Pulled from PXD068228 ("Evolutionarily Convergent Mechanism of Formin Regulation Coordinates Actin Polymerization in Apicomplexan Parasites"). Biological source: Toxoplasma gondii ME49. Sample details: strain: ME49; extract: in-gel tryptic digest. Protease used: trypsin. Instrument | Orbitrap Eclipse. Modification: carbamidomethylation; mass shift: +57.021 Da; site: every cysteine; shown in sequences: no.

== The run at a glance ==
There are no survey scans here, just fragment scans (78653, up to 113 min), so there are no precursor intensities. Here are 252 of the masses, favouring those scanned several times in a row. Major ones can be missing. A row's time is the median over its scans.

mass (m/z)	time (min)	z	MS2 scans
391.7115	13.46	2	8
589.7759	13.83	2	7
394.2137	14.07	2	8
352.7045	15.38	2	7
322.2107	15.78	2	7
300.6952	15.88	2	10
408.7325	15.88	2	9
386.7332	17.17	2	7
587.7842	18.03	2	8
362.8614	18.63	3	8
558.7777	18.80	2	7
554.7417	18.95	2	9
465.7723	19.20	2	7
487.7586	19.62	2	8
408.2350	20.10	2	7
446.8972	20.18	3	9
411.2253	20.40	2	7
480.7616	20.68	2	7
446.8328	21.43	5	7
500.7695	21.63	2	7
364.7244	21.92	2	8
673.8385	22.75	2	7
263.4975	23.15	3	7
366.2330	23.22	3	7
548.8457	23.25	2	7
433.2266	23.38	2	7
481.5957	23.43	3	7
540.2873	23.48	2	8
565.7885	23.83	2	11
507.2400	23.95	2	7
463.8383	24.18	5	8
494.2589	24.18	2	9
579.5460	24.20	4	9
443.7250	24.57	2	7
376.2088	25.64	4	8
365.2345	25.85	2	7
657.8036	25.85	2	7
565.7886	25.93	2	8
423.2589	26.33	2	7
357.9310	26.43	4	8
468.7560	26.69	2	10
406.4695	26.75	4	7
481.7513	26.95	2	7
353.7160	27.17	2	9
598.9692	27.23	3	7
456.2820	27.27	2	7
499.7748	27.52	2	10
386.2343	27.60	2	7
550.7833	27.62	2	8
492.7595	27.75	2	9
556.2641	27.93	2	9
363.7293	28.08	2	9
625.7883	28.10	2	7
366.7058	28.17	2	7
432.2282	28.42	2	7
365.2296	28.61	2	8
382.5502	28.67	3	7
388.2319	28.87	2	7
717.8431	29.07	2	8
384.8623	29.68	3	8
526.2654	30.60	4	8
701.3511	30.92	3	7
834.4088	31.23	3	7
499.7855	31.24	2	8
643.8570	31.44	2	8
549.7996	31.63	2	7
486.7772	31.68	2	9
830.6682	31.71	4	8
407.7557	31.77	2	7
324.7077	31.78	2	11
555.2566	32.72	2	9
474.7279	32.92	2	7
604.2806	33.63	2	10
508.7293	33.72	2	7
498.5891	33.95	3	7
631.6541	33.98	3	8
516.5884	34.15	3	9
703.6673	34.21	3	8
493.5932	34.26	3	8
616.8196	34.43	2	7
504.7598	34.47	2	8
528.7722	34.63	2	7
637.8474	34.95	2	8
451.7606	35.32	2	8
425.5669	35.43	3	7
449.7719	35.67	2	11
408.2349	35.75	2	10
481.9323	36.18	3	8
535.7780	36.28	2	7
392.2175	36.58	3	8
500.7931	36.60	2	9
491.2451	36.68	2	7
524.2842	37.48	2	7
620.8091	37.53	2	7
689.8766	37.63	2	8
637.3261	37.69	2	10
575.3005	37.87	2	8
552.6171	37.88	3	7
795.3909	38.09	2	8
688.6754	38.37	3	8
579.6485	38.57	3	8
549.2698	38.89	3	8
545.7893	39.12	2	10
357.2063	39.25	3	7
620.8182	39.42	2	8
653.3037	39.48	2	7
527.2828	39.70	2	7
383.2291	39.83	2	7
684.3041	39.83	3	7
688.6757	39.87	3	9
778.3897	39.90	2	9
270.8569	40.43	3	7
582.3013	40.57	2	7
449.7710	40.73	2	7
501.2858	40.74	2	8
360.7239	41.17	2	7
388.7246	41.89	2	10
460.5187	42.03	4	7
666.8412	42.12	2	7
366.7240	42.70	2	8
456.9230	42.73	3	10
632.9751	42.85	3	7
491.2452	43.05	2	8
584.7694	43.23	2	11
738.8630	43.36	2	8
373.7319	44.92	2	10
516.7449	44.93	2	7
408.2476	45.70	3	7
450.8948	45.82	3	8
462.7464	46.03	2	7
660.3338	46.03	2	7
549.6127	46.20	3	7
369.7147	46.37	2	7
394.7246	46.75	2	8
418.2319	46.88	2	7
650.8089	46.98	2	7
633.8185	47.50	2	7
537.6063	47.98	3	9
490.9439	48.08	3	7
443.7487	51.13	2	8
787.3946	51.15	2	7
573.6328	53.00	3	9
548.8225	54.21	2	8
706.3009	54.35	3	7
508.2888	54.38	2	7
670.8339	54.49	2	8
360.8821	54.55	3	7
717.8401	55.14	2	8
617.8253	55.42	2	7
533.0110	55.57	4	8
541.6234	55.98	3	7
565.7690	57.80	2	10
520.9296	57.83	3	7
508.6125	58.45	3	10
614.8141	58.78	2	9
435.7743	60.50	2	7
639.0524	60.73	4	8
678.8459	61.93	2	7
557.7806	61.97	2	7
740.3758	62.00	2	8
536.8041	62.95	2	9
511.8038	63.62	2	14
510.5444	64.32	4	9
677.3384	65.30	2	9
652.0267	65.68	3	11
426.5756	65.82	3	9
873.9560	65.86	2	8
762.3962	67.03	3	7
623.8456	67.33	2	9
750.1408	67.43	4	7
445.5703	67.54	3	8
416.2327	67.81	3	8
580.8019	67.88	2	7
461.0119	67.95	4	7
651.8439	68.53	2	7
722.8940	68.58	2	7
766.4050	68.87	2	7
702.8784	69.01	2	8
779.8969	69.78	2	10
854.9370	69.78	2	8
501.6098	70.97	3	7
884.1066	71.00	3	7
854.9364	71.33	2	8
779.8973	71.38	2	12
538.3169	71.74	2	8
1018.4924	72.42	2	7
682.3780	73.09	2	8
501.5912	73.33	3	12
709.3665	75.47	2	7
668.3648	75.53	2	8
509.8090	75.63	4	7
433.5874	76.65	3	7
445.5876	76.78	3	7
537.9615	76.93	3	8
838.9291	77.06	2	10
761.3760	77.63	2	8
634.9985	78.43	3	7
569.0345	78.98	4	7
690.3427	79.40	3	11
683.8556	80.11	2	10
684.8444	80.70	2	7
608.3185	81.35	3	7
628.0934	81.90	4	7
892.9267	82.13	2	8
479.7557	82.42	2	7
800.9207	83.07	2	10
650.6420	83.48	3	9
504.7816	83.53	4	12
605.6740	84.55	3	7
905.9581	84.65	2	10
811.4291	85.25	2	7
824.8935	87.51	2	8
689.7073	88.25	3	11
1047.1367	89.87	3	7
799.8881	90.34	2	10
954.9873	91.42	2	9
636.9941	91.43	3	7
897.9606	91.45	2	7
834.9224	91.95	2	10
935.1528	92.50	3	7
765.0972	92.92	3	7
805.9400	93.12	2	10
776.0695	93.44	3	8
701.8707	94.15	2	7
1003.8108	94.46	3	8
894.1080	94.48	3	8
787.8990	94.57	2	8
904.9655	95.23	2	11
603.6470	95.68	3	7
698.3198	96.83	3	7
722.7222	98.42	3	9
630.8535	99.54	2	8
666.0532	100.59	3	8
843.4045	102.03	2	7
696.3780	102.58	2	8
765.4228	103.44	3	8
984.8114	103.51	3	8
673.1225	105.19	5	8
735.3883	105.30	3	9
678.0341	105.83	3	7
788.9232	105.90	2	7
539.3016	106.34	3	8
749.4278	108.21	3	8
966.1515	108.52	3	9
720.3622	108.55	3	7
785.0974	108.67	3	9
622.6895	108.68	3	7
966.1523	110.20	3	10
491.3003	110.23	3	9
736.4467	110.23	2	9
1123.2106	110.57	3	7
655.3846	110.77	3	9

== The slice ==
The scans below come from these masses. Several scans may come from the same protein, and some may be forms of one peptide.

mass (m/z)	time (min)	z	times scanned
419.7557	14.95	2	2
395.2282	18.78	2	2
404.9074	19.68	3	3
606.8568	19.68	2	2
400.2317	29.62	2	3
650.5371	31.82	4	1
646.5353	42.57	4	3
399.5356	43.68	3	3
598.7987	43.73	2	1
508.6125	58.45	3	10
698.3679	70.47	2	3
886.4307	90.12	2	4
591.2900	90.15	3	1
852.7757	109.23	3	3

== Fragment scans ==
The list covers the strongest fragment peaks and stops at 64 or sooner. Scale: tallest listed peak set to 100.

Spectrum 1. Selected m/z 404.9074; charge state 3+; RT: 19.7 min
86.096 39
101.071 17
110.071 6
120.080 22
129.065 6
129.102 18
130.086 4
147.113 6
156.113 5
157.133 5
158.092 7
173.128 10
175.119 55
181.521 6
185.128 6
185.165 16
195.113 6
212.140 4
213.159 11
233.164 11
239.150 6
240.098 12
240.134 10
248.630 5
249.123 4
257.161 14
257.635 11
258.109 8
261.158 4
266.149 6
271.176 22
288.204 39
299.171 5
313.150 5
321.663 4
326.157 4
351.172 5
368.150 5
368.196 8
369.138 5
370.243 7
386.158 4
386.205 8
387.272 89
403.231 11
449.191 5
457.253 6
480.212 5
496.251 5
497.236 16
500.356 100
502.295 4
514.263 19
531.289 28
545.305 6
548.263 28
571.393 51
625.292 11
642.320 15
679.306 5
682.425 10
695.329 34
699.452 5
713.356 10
ID: KQEQQALVLR
Conf.: 99%
Protein: Myb family DNA-binding domain-containing protein (TGME49_275480, S8GDA5)
Assigned peaks: 500.36 is y4, 387.27 is y3, 175.12 is y1, 571.39 is y5, 86.10 is L/I immonium, 288.20 is y2, 271.18 is y2-NH3, 120.08 is b2-H2O++, 514.26 is b4, 101.07 is Q immonium, 497.24 is b4-NH3, 185.17 is LV-CO internal, 642.32 is b5, 257.16 is b2, 240.10 is QE-H2O internal, 213.16 is LV internal, 257.64 is b4++, 625.29 is b5-NH3, 713.36 is b6, 682.43 is y6-NH3, 240.13 is b2-NH3, 386.21 is b3, 258.11 is QE internal, 368.20 is b3-H2O, 158.09 is y1-NH3, 370.24 is y3-NH3, 239.15 is b2-H2O, 185.13 is AL internal, 248.63 is b4-H2O++, 496.25 is b4-H2O, 699.45 is y6, 157.13 is AL-CO internal, 313.15 is b5-NH3++, 321.66 is b5++, 249.12 is b4-NH3++

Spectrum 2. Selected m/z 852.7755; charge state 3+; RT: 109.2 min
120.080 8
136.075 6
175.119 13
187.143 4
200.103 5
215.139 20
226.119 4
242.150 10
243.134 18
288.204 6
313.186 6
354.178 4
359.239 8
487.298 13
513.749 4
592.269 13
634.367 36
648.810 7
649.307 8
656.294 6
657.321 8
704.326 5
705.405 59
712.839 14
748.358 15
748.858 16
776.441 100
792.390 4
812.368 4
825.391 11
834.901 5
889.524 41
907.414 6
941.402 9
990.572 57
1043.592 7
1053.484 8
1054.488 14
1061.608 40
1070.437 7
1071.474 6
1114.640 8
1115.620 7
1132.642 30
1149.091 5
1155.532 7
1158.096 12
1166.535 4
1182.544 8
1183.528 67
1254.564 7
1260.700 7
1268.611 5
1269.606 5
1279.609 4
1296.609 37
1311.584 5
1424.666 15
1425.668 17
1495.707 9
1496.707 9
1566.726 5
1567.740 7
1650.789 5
ID: LEETYRDFELQAATLAAFQALR
Conf.: 99%
Protein: Myb family DNA-binding domain-containing protein (TGME49_275480, S8GDA5)
Assigned peaks: 776.44 is y7, 1183.53 is b9, 705.41 is y6, 990.57 is y9, 889.52 is y8, 1061.61 is y10, 1296.61 is b10, 634.37 is y5, 1132.64 is y11, 215.14 is a2, 243.13 is b2, 1425.67 is b11 iso1, 748.86 is b12++ iso1, 1424.67 is b11, 748.36 is b12++, 712.84 is b11++, 1054.49 is b8, 175.12 is y1, 592.27 is b9++, 487.30 is y4, 825.39 is b14-H2O++, 242.15 is LQ internal, 1496.71 is b12 iso1, 1495.71 is b12, 359.24 is y3, 120.08 is F immonium, 649.31 is b10++ iso1, 1114.64 is y11-H2O, 1043.59 is y10-H2O, 648.81 is b10++, 1260.70 is y12, 1155.53 is a9, 1115.62 is y11-NH3, 288.20 is y2, 136.08 is Y immonium, 313.19 is LQA internal, 907.41 is b7, 1149.09 is y20-NH3++, 1269.61 is a10 iso1, 200.10 is QA internal, 1268.61 is a10, 704.33 is b11-NH3++, 792.39 is b6

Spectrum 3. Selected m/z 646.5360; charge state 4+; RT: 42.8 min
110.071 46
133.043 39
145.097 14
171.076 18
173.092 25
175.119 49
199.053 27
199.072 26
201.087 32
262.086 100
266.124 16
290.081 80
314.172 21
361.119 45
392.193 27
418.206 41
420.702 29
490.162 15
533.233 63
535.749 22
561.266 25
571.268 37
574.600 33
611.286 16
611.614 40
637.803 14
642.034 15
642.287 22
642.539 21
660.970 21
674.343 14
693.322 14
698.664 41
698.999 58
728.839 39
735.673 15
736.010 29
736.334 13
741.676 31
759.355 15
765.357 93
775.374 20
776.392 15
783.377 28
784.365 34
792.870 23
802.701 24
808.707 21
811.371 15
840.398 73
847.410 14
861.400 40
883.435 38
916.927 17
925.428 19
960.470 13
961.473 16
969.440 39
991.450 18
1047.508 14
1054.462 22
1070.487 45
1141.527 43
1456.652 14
ID: CEAELMQHQSEVATEGHLDQDR
Conf.: 99%
Protein: Myb family DNA-binding domain-containing protein (TGME49_275480, S8GDA5)
Assigned peaks: 262.09 is a2, 765.36 is y20+++, 290.08 is b2, 840.40 is y7, 533.23 is y4, 699.00 is y18+++ iso1, 175.12 is y1, 110.07 is H immonium, 1070.49 is y9, 361.12 is b3, 1141.53 is y10, 418.21 is y3, 698.66 is y18+++, 861.40 is y15++, 133.04 is a1, 728.84 is y13++, 969.44 is y8, 571.27 is y10++, 574.60 is y15+++, 201.09 is EA internal, 741.68 is y19+++, 420.70 is y7++, 783.38 is y6, 392.19 is y6++, 173.09 is AT internal, 792.87 is y14++, 642.29 is parent-NH3++++, 535.75 is y9++, 314.17 is AEL internal, 660.97 is y17+++, 642.54 is parent-NH3++++ iso1, 925.43 is y16++, 266.12 is QH internal, 642.03 is parent-H2O++++, 490.16 is b4, 145.10 is AT-CO internal

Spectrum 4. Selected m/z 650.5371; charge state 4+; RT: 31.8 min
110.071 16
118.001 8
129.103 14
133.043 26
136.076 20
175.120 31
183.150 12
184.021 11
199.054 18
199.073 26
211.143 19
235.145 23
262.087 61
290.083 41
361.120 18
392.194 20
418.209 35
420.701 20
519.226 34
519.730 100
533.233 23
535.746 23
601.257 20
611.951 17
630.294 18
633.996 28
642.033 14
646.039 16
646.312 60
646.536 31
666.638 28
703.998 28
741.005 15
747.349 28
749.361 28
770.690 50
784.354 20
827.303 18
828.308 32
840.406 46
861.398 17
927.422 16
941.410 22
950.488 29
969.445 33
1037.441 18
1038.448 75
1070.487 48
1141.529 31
Against scan 3, the neutral mass is about 16.00 Da heavier. Recurring here: that scan's y6++, y7, y7++, y8, y9, y9++, y10 and y15++. Shifted by that mass, divided by the ion's charge: that scan's y18+++ to 704.00, y20+++ to 770.69.
ID: CEAELM(ox)QHQSEVATEGHLDQDR
Conf.: 99%
Protein: Myb family DNA-binding domain-containing protein (TGME49_275480, S8GDA5)
Assigned peaks: 262.09 is a2, 646.31 is y5, 770.69 is y20+++, 1070.49 is y9, 840.41 is y7, 290.08 is b2, 418.21 is y3, 969.45 is y8, 175.12 is y1, 1141.53 is y10, 704.00 is y18+++, 133.04 is a1, 533.23 is y4, 535.75 is y9++, 420.70 is y7++, 784.35 is y14-NH3++, 392.19 is y6++, 361.12 is b3, 861.40 is y15++, 110.07 is H immonium, 646.04 is parent-H2O++++

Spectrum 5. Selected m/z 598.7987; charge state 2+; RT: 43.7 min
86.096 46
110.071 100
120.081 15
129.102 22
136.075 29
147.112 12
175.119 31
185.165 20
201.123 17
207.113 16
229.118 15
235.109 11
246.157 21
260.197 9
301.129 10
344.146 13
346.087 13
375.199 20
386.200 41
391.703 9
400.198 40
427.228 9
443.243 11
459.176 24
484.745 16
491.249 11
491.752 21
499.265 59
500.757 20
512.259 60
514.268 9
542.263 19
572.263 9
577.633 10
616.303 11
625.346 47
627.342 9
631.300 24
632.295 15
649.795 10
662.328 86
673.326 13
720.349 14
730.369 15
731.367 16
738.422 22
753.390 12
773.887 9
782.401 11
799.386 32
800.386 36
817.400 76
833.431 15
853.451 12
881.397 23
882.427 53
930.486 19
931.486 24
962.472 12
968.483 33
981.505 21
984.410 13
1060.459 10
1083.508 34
ID: LDDDLLHEAR
Conf.: 99%
Protein: Myb family DNA-binding domain-containing protein (TGME49_275480, S8GDA5)
Assigned peaks: 110.07 is H immonium, 512.26 is y4, 625.35 is y5, 86.10 is L/I immonium, 1083.51 is y9, 968.48 is y8, 175.12 is y1, 459.18 is b4, 738.42 is y6, 246.16 is y2, 375.20 is y3, 542.26 is y9++, 201.12 is a2, 484.75 is y8++, 229.12 is b2, 346.09 is DDD internal, 344.15 is b3, 853.45 is y7, 427.23 is y7++, 572.26 is b5

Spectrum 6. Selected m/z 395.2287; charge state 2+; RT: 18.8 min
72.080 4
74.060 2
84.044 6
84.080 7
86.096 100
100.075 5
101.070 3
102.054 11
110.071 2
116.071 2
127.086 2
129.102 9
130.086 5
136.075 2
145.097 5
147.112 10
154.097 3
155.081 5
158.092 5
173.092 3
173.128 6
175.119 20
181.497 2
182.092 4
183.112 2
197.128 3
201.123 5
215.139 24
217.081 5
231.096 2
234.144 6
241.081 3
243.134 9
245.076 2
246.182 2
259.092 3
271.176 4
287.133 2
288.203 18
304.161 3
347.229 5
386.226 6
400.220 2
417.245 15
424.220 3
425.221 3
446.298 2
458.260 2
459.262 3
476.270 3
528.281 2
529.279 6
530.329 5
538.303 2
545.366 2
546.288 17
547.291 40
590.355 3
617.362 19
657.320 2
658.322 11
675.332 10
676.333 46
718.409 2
ID: ATSLIER
Conf.: 99%
Protein: Myb family DNA-binding domain-containing protein (TGME49_275480, S8GDA5)
Assigned peaks: 86.10 is L/I immonium, 175.12 is y1, 617.36 is y5, 417.25 is y3, 102.05 is E immonium, 386.23 is parent-H2O++, 84.04 is E-H2O immonium, 155.08 is b2-H2O, 145.10 is a2, 158.09 is y1-NH3, 530.33 is y4, 304.16 is y2, 173.09 is b2, 287.13 is y2-NH3, 74.06 is T immonium, 400.22 is y3-NH3, 718.41 is y6

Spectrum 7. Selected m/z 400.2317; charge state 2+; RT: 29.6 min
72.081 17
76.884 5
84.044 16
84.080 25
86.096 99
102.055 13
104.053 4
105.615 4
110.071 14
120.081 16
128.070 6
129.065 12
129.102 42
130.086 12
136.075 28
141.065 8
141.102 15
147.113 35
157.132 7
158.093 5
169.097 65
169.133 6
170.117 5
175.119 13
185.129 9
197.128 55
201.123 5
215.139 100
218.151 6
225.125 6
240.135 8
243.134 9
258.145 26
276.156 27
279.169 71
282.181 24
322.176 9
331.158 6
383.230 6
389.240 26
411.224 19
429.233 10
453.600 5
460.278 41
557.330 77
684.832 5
ID: ELPAIEK
Conf.: 99%
Protein: Myb family DNA-binding domain-containing protein (TGME49_275480, S8GDA5)
Assigned peaks: 215.14 is a2, 86.10 is L/I immonium, 557.33 is y5, 279.17 is y5++, 169.10 is PA internal, 129.10 is y1-H2O, 460.28 is y4, 147.11 is y1, 276.16 is y2, 389.24 is y3, 258.15 is y2-H2O, 84.08 is K-NH3 immonium, 282.18 is LPA internal, 411.22 is b4, 84.04 is E-H2O immonium, 141.10 is PA-CO internal, 102.06 is a1, 130.09 is y1-NH3, 322.18 is b3-H2O, 243.13 is b2, 185.13 is AI internal, 157.13 is AI-CO internal, 383.23 is a4, 225.13 is b2-H2O

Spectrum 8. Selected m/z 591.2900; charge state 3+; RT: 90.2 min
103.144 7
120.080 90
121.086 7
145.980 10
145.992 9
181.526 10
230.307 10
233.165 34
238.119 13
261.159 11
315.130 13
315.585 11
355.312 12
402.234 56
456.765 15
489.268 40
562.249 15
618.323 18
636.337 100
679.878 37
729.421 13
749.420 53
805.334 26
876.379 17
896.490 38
ID: IFDDAQDAFIFSPSAK
Conf.: 99%
Protein: Myb family DNA-binding domain-containing protein (TGME49_275480, S8GDA5)
Assigned peaks: 636.34 is y6, 120.08 is F immonium, 402.23 is y4, 749.42 is y7, 489.27 is y5, 896.49 is y8, 233.17 is a2, 805.33 is b7, 618.32 is y6-H2O, 876.38 is b8, 562.25 is b5, 315.13 is DAQ internal, 261.16 is b2

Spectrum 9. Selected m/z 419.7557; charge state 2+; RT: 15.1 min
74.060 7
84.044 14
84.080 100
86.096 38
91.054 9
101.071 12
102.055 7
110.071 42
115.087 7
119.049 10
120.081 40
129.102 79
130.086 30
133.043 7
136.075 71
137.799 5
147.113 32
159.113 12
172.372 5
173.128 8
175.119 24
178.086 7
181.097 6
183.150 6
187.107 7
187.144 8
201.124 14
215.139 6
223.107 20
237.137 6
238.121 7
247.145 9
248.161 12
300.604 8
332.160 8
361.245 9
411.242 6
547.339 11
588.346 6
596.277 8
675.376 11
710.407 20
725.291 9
ID: KYSVLTK
Conf.: 99%
Protein: Myb family DNA-binding domain-containing protein (TGME49_275480, S8GDA5)
Assigned peaks: 84.08 is K-NH3 immonium, 129.10 is y1-H2O, 136.08 is Y immonium, 86.10 is L/I immonium, 147.11 is y1, 130.09 is y1-NH3, 710.41 is y6, 248.16 is y2, 675.38 is b6-NH3, 547.34 is y5, 361.25 is y3, 74.06 is T immonium, 411.24 is parent-NH3++

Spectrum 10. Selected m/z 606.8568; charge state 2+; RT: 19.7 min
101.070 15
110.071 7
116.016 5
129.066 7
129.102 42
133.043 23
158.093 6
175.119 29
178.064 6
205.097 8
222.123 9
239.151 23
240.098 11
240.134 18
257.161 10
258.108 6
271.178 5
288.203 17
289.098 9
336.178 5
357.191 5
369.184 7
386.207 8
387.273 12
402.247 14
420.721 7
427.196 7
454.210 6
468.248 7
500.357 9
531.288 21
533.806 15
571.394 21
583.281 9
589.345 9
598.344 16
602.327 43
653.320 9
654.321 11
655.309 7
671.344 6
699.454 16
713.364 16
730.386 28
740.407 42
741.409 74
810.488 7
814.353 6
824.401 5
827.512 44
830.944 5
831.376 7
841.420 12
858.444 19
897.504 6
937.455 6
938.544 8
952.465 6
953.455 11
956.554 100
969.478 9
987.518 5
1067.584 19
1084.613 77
The same neutral mass as scan 1, at another charge and at about the same time. The peaks in common include that scan's b3, b6, y1, y2, y3, y4, y5 and y6.
ID: KQEQQALVLR
Conf.: 99%
Protein: Myb family DNA-binding domain-containing protein (TGME49_275480, S8GDA5)
Assigned peaks: 956.55 is y8, 1084.61 is y9, 827.51 is y7, 175.12 is y1, 239.15 is b2-H2O, 571.39 is y5, 1067.58 is y9-NH3, 240.13 is b2-NH3, 288.20 is y2, 713.36 is b6, 699.45 is y6, 598.34 is parent-NH3++, 533.81 is y9-H2O++, 101.07 is Q immonium, 387.27 is y3, 240.10 is QE-H2O internal, 257.16 is b2, 500.36 is y4, 938.54 is y8-H2O, 386.21 is b3, 810.49 is y7-NH3, 258.11 is QE internal, 158.09 is y1-NH3, 271.18 is y2-NH3
Likely interfering peptide: QKEVDACQQQAENLR/3 at m/z 606.29, with 402.25 is y3, 531.29 is y4, 602.33 is y5, 730.39 is y6, 858.44 is y7

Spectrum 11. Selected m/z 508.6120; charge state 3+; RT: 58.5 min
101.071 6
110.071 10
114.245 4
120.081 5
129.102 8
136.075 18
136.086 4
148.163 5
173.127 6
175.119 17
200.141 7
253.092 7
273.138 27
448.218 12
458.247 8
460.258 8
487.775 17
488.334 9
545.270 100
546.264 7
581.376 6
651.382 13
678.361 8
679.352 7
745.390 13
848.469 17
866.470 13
ID: KFVLYQSLPGSER
Conf.: 99%
Protein: Myb family DNA-binding domain-containing protein (TGME49_275480, S8GDA5)
Assigned peaks: 545.27 is y5, 273.14 is y5++, 136.08 is Y immonium, 175.12 is y1, 848.47 is b7-H2O, 745.39 is y7, 866.47 is b7, 651.38 is b5, 448.22 is y4, 101.07 is Q immonium, 120.08 is F immonium

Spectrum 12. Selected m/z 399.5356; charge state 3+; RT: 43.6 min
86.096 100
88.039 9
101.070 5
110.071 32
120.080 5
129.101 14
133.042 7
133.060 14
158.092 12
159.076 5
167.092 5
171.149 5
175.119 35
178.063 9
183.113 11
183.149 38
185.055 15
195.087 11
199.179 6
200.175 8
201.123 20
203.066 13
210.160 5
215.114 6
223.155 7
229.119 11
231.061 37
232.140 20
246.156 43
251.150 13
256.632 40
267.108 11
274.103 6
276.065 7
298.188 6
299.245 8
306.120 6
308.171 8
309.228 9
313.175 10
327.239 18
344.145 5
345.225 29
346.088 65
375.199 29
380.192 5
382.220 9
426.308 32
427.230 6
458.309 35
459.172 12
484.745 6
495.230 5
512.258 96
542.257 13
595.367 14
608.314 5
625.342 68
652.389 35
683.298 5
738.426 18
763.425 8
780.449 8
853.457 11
The same neutral mass as scan 5, in a different charge state and at about the same time. Shared peaks include scan 5's y3, y4, y5, y6, y7, y7++, y8++ and y9++.
ID: LDDDLLHEAR
Conf.: 99%
Protein: Myb family DNA-binding domain-containing protein (TGME49_275480, S8GDA5)
Assigned peaks: 86.10 is L/I immonium, 512.26 is y4, 625.34 is y5, 346.09 is DDD internal, 246.16 is y2, 256.63 is y4++, 231.06 is DD internal, 175.12 is y1, 110.07 is H immonium, 375.20 is y3, 201.12 is a2, 738.43 is y6, 542.26 is y9++, 203.07 is DD-CO internal, 251.15 is LH internal, 158.09 is y1-NH3, 459.17 is b4, 229.12 is b2, 267.11 is HE internal, 853.46 is y7, 313.18 is y5++, 88.04 is D immonium, 223.16 is LH-CO internal, 484.75 is y8++, 427.23 is y7++, 344.15 is b3, 380.19 is LHE internal, 495.23 is y4-NH3, 608.31 is y5-NH3
Likely interfering peptide: KVVVIDCQGHLLGR/4 at m/z 399.23, with 232.14 is y2, 327.24 is b3, 345.23 is y3, 426.31 is b4, 458.31 is y4, 595.37 is y5, 652.39 is y6, 780.45 is y7

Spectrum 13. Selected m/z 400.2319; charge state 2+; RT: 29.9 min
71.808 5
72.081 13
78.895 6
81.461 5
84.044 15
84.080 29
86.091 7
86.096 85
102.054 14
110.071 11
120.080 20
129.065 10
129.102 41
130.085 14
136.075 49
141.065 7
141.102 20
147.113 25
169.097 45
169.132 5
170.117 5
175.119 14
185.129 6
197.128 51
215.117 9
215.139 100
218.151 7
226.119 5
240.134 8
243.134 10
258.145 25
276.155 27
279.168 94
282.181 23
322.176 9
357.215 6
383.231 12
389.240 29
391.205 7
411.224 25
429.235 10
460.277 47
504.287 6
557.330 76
Same precursor as scan 7 and at about the same time. The peaks in common include that scan's b2, b4, y1, y2, y3, y4, y5 and y5++.
ID: ELPAIEK
Conf.: 99%
Protein: Myb family DNA-binding domain-containing protein (TGME49_275480, S8GDA5)
Assigned peaks: 215.14 is a2, 279.17 is y5++, 86.10 is L/I immonium, 557.33 is y5, 460.28 is y4, 169.10 is PA internal, 129.10 is y1-H2O, 84.08 is K-NH3 immonium, 389.24 is y3, 276.16 is y2, 258.15 is y2-H2O, 147.11 is y1, 411.22 is b4, 282.18 is LPA internal, 141.10 is PA-CO internal, 84.04 is E-H2O immonium, 102.05 is a1, 130.09 is y1-NH3, 383.23 is a4, 243.13 is b2, 322.18 is b3-H2O, 185.13 is AI internal

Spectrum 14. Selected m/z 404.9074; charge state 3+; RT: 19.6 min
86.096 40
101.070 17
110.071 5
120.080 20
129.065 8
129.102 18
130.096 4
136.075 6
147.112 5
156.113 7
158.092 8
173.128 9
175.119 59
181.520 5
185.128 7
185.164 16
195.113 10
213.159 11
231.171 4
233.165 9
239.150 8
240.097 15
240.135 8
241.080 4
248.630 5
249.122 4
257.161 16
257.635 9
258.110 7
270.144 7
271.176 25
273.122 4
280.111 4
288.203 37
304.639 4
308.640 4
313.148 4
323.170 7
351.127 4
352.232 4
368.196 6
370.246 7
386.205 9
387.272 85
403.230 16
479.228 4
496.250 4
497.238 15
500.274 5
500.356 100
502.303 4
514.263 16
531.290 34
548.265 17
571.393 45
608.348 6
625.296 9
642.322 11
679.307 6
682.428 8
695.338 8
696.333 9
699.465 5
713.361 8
The same precursor as scan 1 and at about the same time. Shared peaks include that scan's b4++, b5, b6, y1, y2, y3, y4 and y5.
ID: KQEQQALVLR
Conf.: 99%
Protein: Myb family DNA-binding domain-containing protein (TGME49_275480, S8GDA5)
Assigned peaks: 500.36 is y4, 387.27 is y3, 175.12 is y1, 571.39 is y5, 86.10 is L/I immonium, 288.20 is y2, 271.18 is y2-NH3, 120.08 is b2-H2O++, 101.07 is Q immonium, 185.16 is LV-CO internal, 257.16 is b2, 514.26 is b4, 497.24 is b4-NH3, 240.10 is QE-H2O internal, 213.16 is LV internal, 642.32 is b5, 257.64 is b4++, 625.30 is b5-NH3, 386.21 is b3, 696.33 is b6-NH3, 240.14 is b2-NH3, 158.09 is y1-NH3, 713.36 is b6, 239.15 is b2-H2O, 682.43 is y6-NH3, 370.25 is y3-NH3, 185.13 is AL internal, 258.11 is QE internal, 368.20 is b3-H2O, 248.63 is b4-H2O++, 249.12 is b4-NH3++, 313.15 is b5-NH3++, 496.25 is b4-H2O

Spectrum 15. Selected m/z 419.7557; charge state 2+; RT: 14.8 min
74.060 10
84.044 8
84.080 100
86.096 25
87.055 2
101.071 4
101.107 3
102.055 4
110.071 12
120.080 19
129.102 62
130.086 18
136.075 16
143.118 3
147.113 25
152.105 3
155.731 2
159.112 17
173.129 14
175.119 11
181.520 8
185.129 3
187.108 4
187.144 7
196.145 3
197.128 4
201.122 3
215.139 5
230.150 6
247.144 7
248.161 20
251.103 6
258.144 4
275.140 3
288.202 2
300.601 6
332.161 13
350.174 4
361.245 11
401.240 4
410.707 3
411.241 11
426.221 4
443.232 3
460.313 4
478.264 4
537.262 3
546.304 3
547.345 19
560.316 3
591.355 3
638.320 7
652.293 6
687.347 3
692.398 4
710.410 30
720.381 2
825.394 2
Same precursor as scan 9 and at about the same time. Recurring here: that scan's y1, y2, y3, y5 and y6.
ID: KYSVLTK
Conf.: 99%
Protein: Myb family DNA-binding domain-containing protein (TGME49_275480, S8GDA5)
Assigned peaks: 84.08 is K-NH3 immonium, 129.10 is y1-H2O, 710.41 is y6, 147.11 is y1, 86.10 is L/I immonium, 248.16 is y2, 547.35 is y5, 130.09 is y1-NH3, 136.08 is Y immonium, 361.25 is y3, 411.24 is parent-NH3++, 74.06 is T immonium, 230.15 is y2-H2O, 460.31 is y4, 401.24 is SVLT internal, 692.40 is b6, 478.26 is b4, 101.11 is a1, 591.36 is b5, 275.14 is b2-NH3

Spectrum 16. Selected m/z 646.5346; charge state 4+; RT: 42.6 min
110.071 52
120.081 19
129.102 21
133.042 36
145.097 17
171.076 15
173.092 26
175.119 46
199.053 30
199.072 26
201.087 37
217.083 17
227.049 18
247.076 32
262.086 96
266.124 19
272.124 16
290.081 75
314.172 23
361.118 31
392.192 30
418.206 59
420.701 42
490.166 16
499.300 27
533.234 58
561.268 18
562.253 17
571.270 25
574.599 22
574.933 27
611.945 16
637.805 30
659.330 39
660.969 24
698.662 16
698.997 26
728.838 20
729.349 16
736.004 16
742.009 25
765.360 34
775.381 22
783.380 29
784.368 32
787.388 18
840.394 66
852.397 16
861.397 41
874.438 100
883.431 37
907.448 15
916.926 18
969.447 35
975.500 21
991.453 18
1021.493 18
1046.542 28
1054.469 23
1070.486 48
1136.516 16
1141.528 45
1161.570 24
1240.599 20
Same precursor as scan 3 and at about the same time. Recurring here: scan 3's y10, y10++, y13++, y15++, y15+++, y17+++, y18+++ and y20+++.
ID: CEAELMQHQSEVATEGHLDQDR
Conf.: 99%
Protein: Myb family DNA-binding domain-containing protein (TGME49_275480, S8GDA5)
Assigned peaks: 262.09 is a2, 290.08 is b2, 840.39 is y7, 418.21 is y3, 533.23 is y4, 110.07 is H immonium, 1070.49 is y9, 175.12 is y1, 1141.53 is y10, 420.70 is y7++, 861.40 is y15++, 201.09 is EA internal, 133.04 is a1, 969.45 is y8, 765.36 is y20+++, 784.37 is y14-NH3++, 361.12 is b3, 392.19 is y6++, 783.38 is y6, 574.93 is y15+++ iso1, 173.09 is AT internal, 199.07 is SE-H2O internal, 699.00 is y18+++ iso1, 571.27 is y10++, 660.97 is y17+++, 314.17 is AEL internal, 574.60 is y15+++, 1240.60 is y11, 728.84 is y13++, 266.12 is QH internal, 916.93 is y16-NH3++, 217.08 is SE internal, 562.25 is y10-H2O++, 145.10 is AT-CO internal, 490.17 is b4, 698.66 is y18+++, 852.40 is y15-H2O++
Likely interfering peptide: VGDFSQCPNLR/2 at m/z 646.81, with 272.12 is b3, 499.30 is y4, 659.33 is y5, 787.39 is y6, 1021.49 is y8, 1136.52 is y9

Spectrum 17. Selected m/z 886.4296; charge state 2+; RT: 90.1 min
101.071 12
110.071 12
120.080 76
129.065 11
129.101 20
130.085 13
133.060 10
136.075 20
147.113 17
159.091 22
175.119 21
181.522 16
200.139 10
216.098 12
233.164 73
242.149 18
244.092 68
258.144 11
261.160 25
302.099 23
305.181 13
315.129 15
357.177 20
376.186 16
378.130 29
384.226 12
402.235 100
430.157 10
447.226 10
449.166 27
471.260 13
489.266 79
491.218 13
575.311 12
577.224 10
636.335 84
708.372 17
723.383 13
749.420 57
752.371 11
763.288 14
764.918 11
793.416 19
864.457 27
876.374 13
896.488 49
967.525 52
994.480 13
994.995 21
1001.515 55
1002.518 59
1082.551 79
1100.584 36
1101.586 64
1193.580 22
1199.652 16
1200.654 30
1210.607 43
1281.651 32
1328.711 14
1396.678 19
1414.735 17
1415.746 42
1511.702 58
The same neutral mass as scan 8, at another charge and at about the same time. The peaks in common include scan 8's b2, b8, y4, y5, y6, y7 and y8.
ID: IFDDAQDAFIFSPSAK
Conf.: 99%
Protein: Myb family DNA-binding domain-containing protein (TGME49_275480, S8GDA5)
Assigned peaks: 402.24 is y4, 636.34 is y6, 489.27 is y5, 1082.55 is y10, 120.08 is F immonium, 233.16 is a2, 244.09 is QD internal, 1511.70 is y14, 749.42 is y7, 967.53 is y9, 896.49 is y8, 1210.61 is y11, 1281.65 is y12, 378.13 is FDD internal, 449.17 is FDDA internal, 261.16 is b2, 302.10 is DDA internal, 1193.58 is y11-NH3, 129.10 is y1-H2O, 1396.68 is y13, 147.11 is y1, 376.19 is b3, 315.13 is DAQ internal, 305.18 is y3, 491.22 is b4, 471.26 is y5-H2O, 876.37 is b8, 130.09 is y1-NH3, 384.23 is y4-H2O, 216.10 is QD-CO internal, 101.07 is Q immonium, 430.16 is DDAQ internal, 447.23 is DAFI internal, 200.14 is y2-H2O

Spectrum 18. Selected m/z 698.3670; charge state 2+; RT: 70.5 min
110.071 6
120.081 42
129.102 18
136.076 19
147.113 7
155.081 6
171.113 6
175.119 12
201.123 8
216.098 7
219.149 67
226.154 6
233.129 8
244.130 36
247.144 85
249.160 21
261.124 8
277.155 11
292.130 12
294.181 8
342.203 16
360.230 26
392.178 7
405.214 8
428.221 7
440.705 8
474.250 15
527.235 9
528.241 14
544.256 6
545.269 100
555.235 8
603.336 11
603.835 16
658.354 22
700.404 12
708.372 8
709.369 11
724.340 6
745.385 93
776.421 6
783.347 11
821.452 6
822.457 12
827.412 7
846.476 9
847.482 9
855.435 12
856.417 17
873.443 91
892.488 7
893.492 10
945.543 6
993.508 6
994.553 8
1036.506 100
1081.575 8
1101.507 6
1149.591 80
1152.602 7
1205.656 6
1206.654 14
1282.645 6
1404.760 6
Relative to scan 11, this peptide measures about 128.09 Da lighter. Recurring here: that scan's y1, y5 and y7.
ID: FVLYQSLPGSER
Conf.: 99%
Protein: Myb family DNA-binding domain-containing protein (TGME49_275480, S8GDA5)
Assigned peaks: 1036.51 is y9, 545.27 is y5, 745.39 is y7, 873.44 is y8, 247.14 is b2, 1149.59 is y10, 219.15 is a2, 120.08 is F immonium, 360.23 is b3, 658.35 is y6, 249.16 is LY-CO internal, 136.08 is Y immonium, 856.42 is y8-NH3, 528.24 is y5-NH3, 175.12 is y1, 855.44 is y8-H2O, 292.13 is YQ internal, 277.16 is LY internal, 201.12 is SL internal, 405.21 is LYQ internal, 428.22 is y8-H2O++, 216.10 is QS internal, 155.08 is PG internal

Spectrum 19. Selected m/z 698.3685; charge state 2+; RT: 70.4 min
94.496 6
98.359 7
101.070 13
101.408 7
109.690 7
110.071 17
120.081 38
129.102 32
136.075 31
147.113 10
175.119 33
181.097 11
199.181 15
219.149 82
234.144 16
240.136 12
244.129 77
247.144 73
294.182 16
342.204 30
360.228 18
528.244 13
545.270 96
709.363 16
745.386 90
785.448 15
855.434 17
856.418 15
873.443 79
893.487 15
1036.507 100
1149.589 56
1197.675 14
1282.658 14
Same precursor as scan 18 and at about the same time. Recurring here: that scan's b2, b3, y1, y5, y7, y8, y9 and y10.
ID: FVLYQSLPGSER
Conf.: 99%
Protein: Myb family DNA-binding domain-containing protein (TGME49_275480, S8GDA5)
Assigned peaks: 1036.51 is y9, 545.27 is y5, 745.39 is y7, 219.15 is a2, 873.44 is y8, 247.14 is b2, 1149.59 is y10, 120.08 is F immonium, 175.12 is y1, 136.08 is Y immonium, 360.23 is b3, 855.43 is y8-H2O, 856.42 is y8-NH3, 528.24 is y5-NH3, 101.07 is Q immonium

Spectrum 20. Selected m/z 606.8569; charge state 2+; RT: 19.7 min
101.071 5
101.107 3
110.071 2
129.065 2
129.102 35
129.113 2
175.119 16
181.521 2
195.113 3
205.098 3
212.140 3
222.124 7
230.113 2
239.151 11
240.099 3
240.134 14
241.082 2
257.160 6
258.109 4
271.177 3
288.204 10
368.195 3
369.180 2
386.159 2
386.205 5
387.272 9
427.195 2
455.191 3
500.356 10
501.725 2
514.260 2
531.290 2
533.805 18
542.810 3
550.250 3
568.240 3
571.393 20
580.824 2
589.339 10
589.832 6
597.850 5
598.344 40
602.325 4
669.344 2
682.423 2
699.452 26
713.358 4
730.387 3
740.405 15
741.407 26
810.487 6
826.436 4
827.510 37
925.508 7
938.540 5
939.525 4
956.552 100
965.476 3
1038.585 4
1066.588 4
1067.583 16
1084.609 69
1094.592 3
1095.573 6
The same precursor as scan 10 and at about the same time. Shared peaks include scan 10's y2, y3, y4, y5, y6, y7, y8 and y9.
ID: KQEQQALVLR
Conf.: 99%
Protein: Myb family DNA-binding domain-containing protein (TGME49_275480, S8GDA5)
Assigned peaks: 956.55 is y8, 1084.61 is y9, 598.34 is parent-NH3++, 827.51 is y7, 699.45 is y6, 571.39 is y5, 533.81 is y9-H2O++, 1067.58 is y9-NH3, 175.12 is y1, 240.13 is b2-NH3, 239.15 is b2-H2O, 500.36 is y4, 288.20 is y2, 387.27 is y3, 925.51 is b8, 257.16 is b2, 810.49 is y7-NH3, 938.54 is y8-H2O, 101.07 is Q immonium, 597.85 is parent-H2O++, 386.21 is b3, 826.44 is b7, 1038.59 is b9, 713.36 is b6, 939.53 is y8-NH3, 258.11 is QE internal, 101.11 is a1, 271.18 is y2-NH3, 542.81 is y9++, 368.20 is b3-H2O, 240.10 is QE-H2O internal, 514.26 is b4, 682.42 is y6-NH3, 129.11 is R immonium, 230.11 is QE-CO internal, 369.18 is b3-NH3

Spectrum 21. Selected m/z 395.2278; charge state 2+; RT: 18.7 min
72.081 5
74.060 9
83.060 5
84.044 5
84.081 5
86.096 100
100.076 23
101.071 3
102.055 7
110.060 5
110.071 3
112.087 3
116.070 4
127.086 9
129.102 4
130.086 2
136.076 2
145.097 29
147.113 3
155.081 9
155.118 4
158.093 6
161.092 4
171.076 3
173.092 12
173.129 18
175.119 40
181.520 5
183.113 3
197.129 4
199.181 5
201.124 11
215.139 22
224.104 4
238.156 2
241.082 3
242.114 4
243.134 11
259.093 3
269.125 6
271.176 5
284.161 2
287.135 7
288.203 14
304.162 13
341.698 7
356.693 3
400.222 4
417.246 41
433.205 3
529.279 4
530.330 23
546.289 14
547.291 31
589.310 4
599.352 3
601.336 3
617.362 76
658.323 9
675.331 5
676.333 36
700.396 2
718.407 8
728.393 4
The same precursor as scan 6 and at about the same time. Shared peaks include that scan's b2, y1, y2, y3, y4, y5 and y6.
ID: ATSLIER
Conf.: 99%
Protein: Myb family DNA-binding domain-containing protein (TGME49_275480, S8GDA5)
Assigned peaks: 86.10 is L/I immonium, 617.36 is y5, 417.25 is y3, 175.12 is y1, 145.10 is a2, 530.33 is y4, 215.14 is IE-CO internal, 173.13 is SL-CO internal, 304.16 is y2, 173.09 is b2, 243.13 is IE internal, 201.12 is SL internal, 74.06 is T immonium, 155.08 is b2-H2O, 718.41 is y6, 102.06 is E immonium, 287.14 is y2-NH3, 158.09 is y1-NH3, 84.04 is E-H2O immonium, 400.22 is y3-NH3, 242.11 is b3-H2O, 599.35 is y5-H2O, 112.09 is R-NH3 immonium, 183.11 is SL-H2O internal, 700.40 is y6-H2O

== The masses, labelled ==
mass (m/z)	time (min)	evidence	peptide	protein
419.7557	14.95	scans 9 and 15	KYSVLTK	Myb family DNA-binding domain-containing protein (S8GDA5)
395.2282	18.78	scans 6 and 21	ATSLIER	Myb family DNA-binding domain-containing protein (S8GDA5)
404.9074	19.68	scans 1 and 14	KQEQQALVLR	Myb family DNA-binding domain-containing protein (S8GDA5)
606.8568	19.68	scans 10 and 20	KQEQQALVLR	Myb family DNA-binding domain-containing protein (S8GDA5)
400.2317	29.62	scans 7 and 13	ELPAIEK	Myb family DNA-binding domain-containing protein (S8GDA5)
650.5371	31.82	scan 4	CEAELM(ox)QHQSEVATEGHLDQDR	Myb family DNA-binding domain-containing protein (S8GDA5)
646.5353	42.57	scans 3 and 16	CEAELMQHQSEVATEGHLDQDR	Myb family DNA-binding domain-containing protein (S8GDA5)
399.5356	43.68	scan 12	LDDDLLHEAR	Myb family DNA-binding domain-containing protein (S8GDA5)
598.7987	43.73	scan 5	LDDDLLHEAR	Myb family DNA-binding domain-containing protein (S8GDA5)
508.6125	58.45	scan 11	KFVLYQSLPGSER	Myb family DNA-binding domain-containing protein (S8GDA5)
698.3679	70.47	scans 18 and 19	FVLYQSLPGSER	Myb family DNA-binding domain-containing protein (S8GDA5)
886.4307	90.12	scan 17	IFDDAQDAFIFSPSAK	Myb family DNA-binding domain-containing protein (S8GDA5)
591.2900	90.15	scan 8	IFDDAQDAFIFSPSAK	Myb family DNA-binding domain-containing protein (S8GDA5)
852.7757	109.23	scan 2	LEETYRDFELQAATLAAFQALR	Myb family DNA-binding domain-containing protein (S8GDA5)

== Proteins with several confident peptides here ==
- Scans 1, 2, 3, 4, 5, 6, 7, 8, 9, 10, 11, 12, 13, 14, 15, 16, 17, 18, 19, 20 and 21: 10 peptides of Myb family DNA-binding domain-containing protein (TGME49_275480, S8GDA5). These scans cover residues 675-684, 689-710, 714-742, 770-776, 782-810, 813-819 and 821-830 of its 888 residues.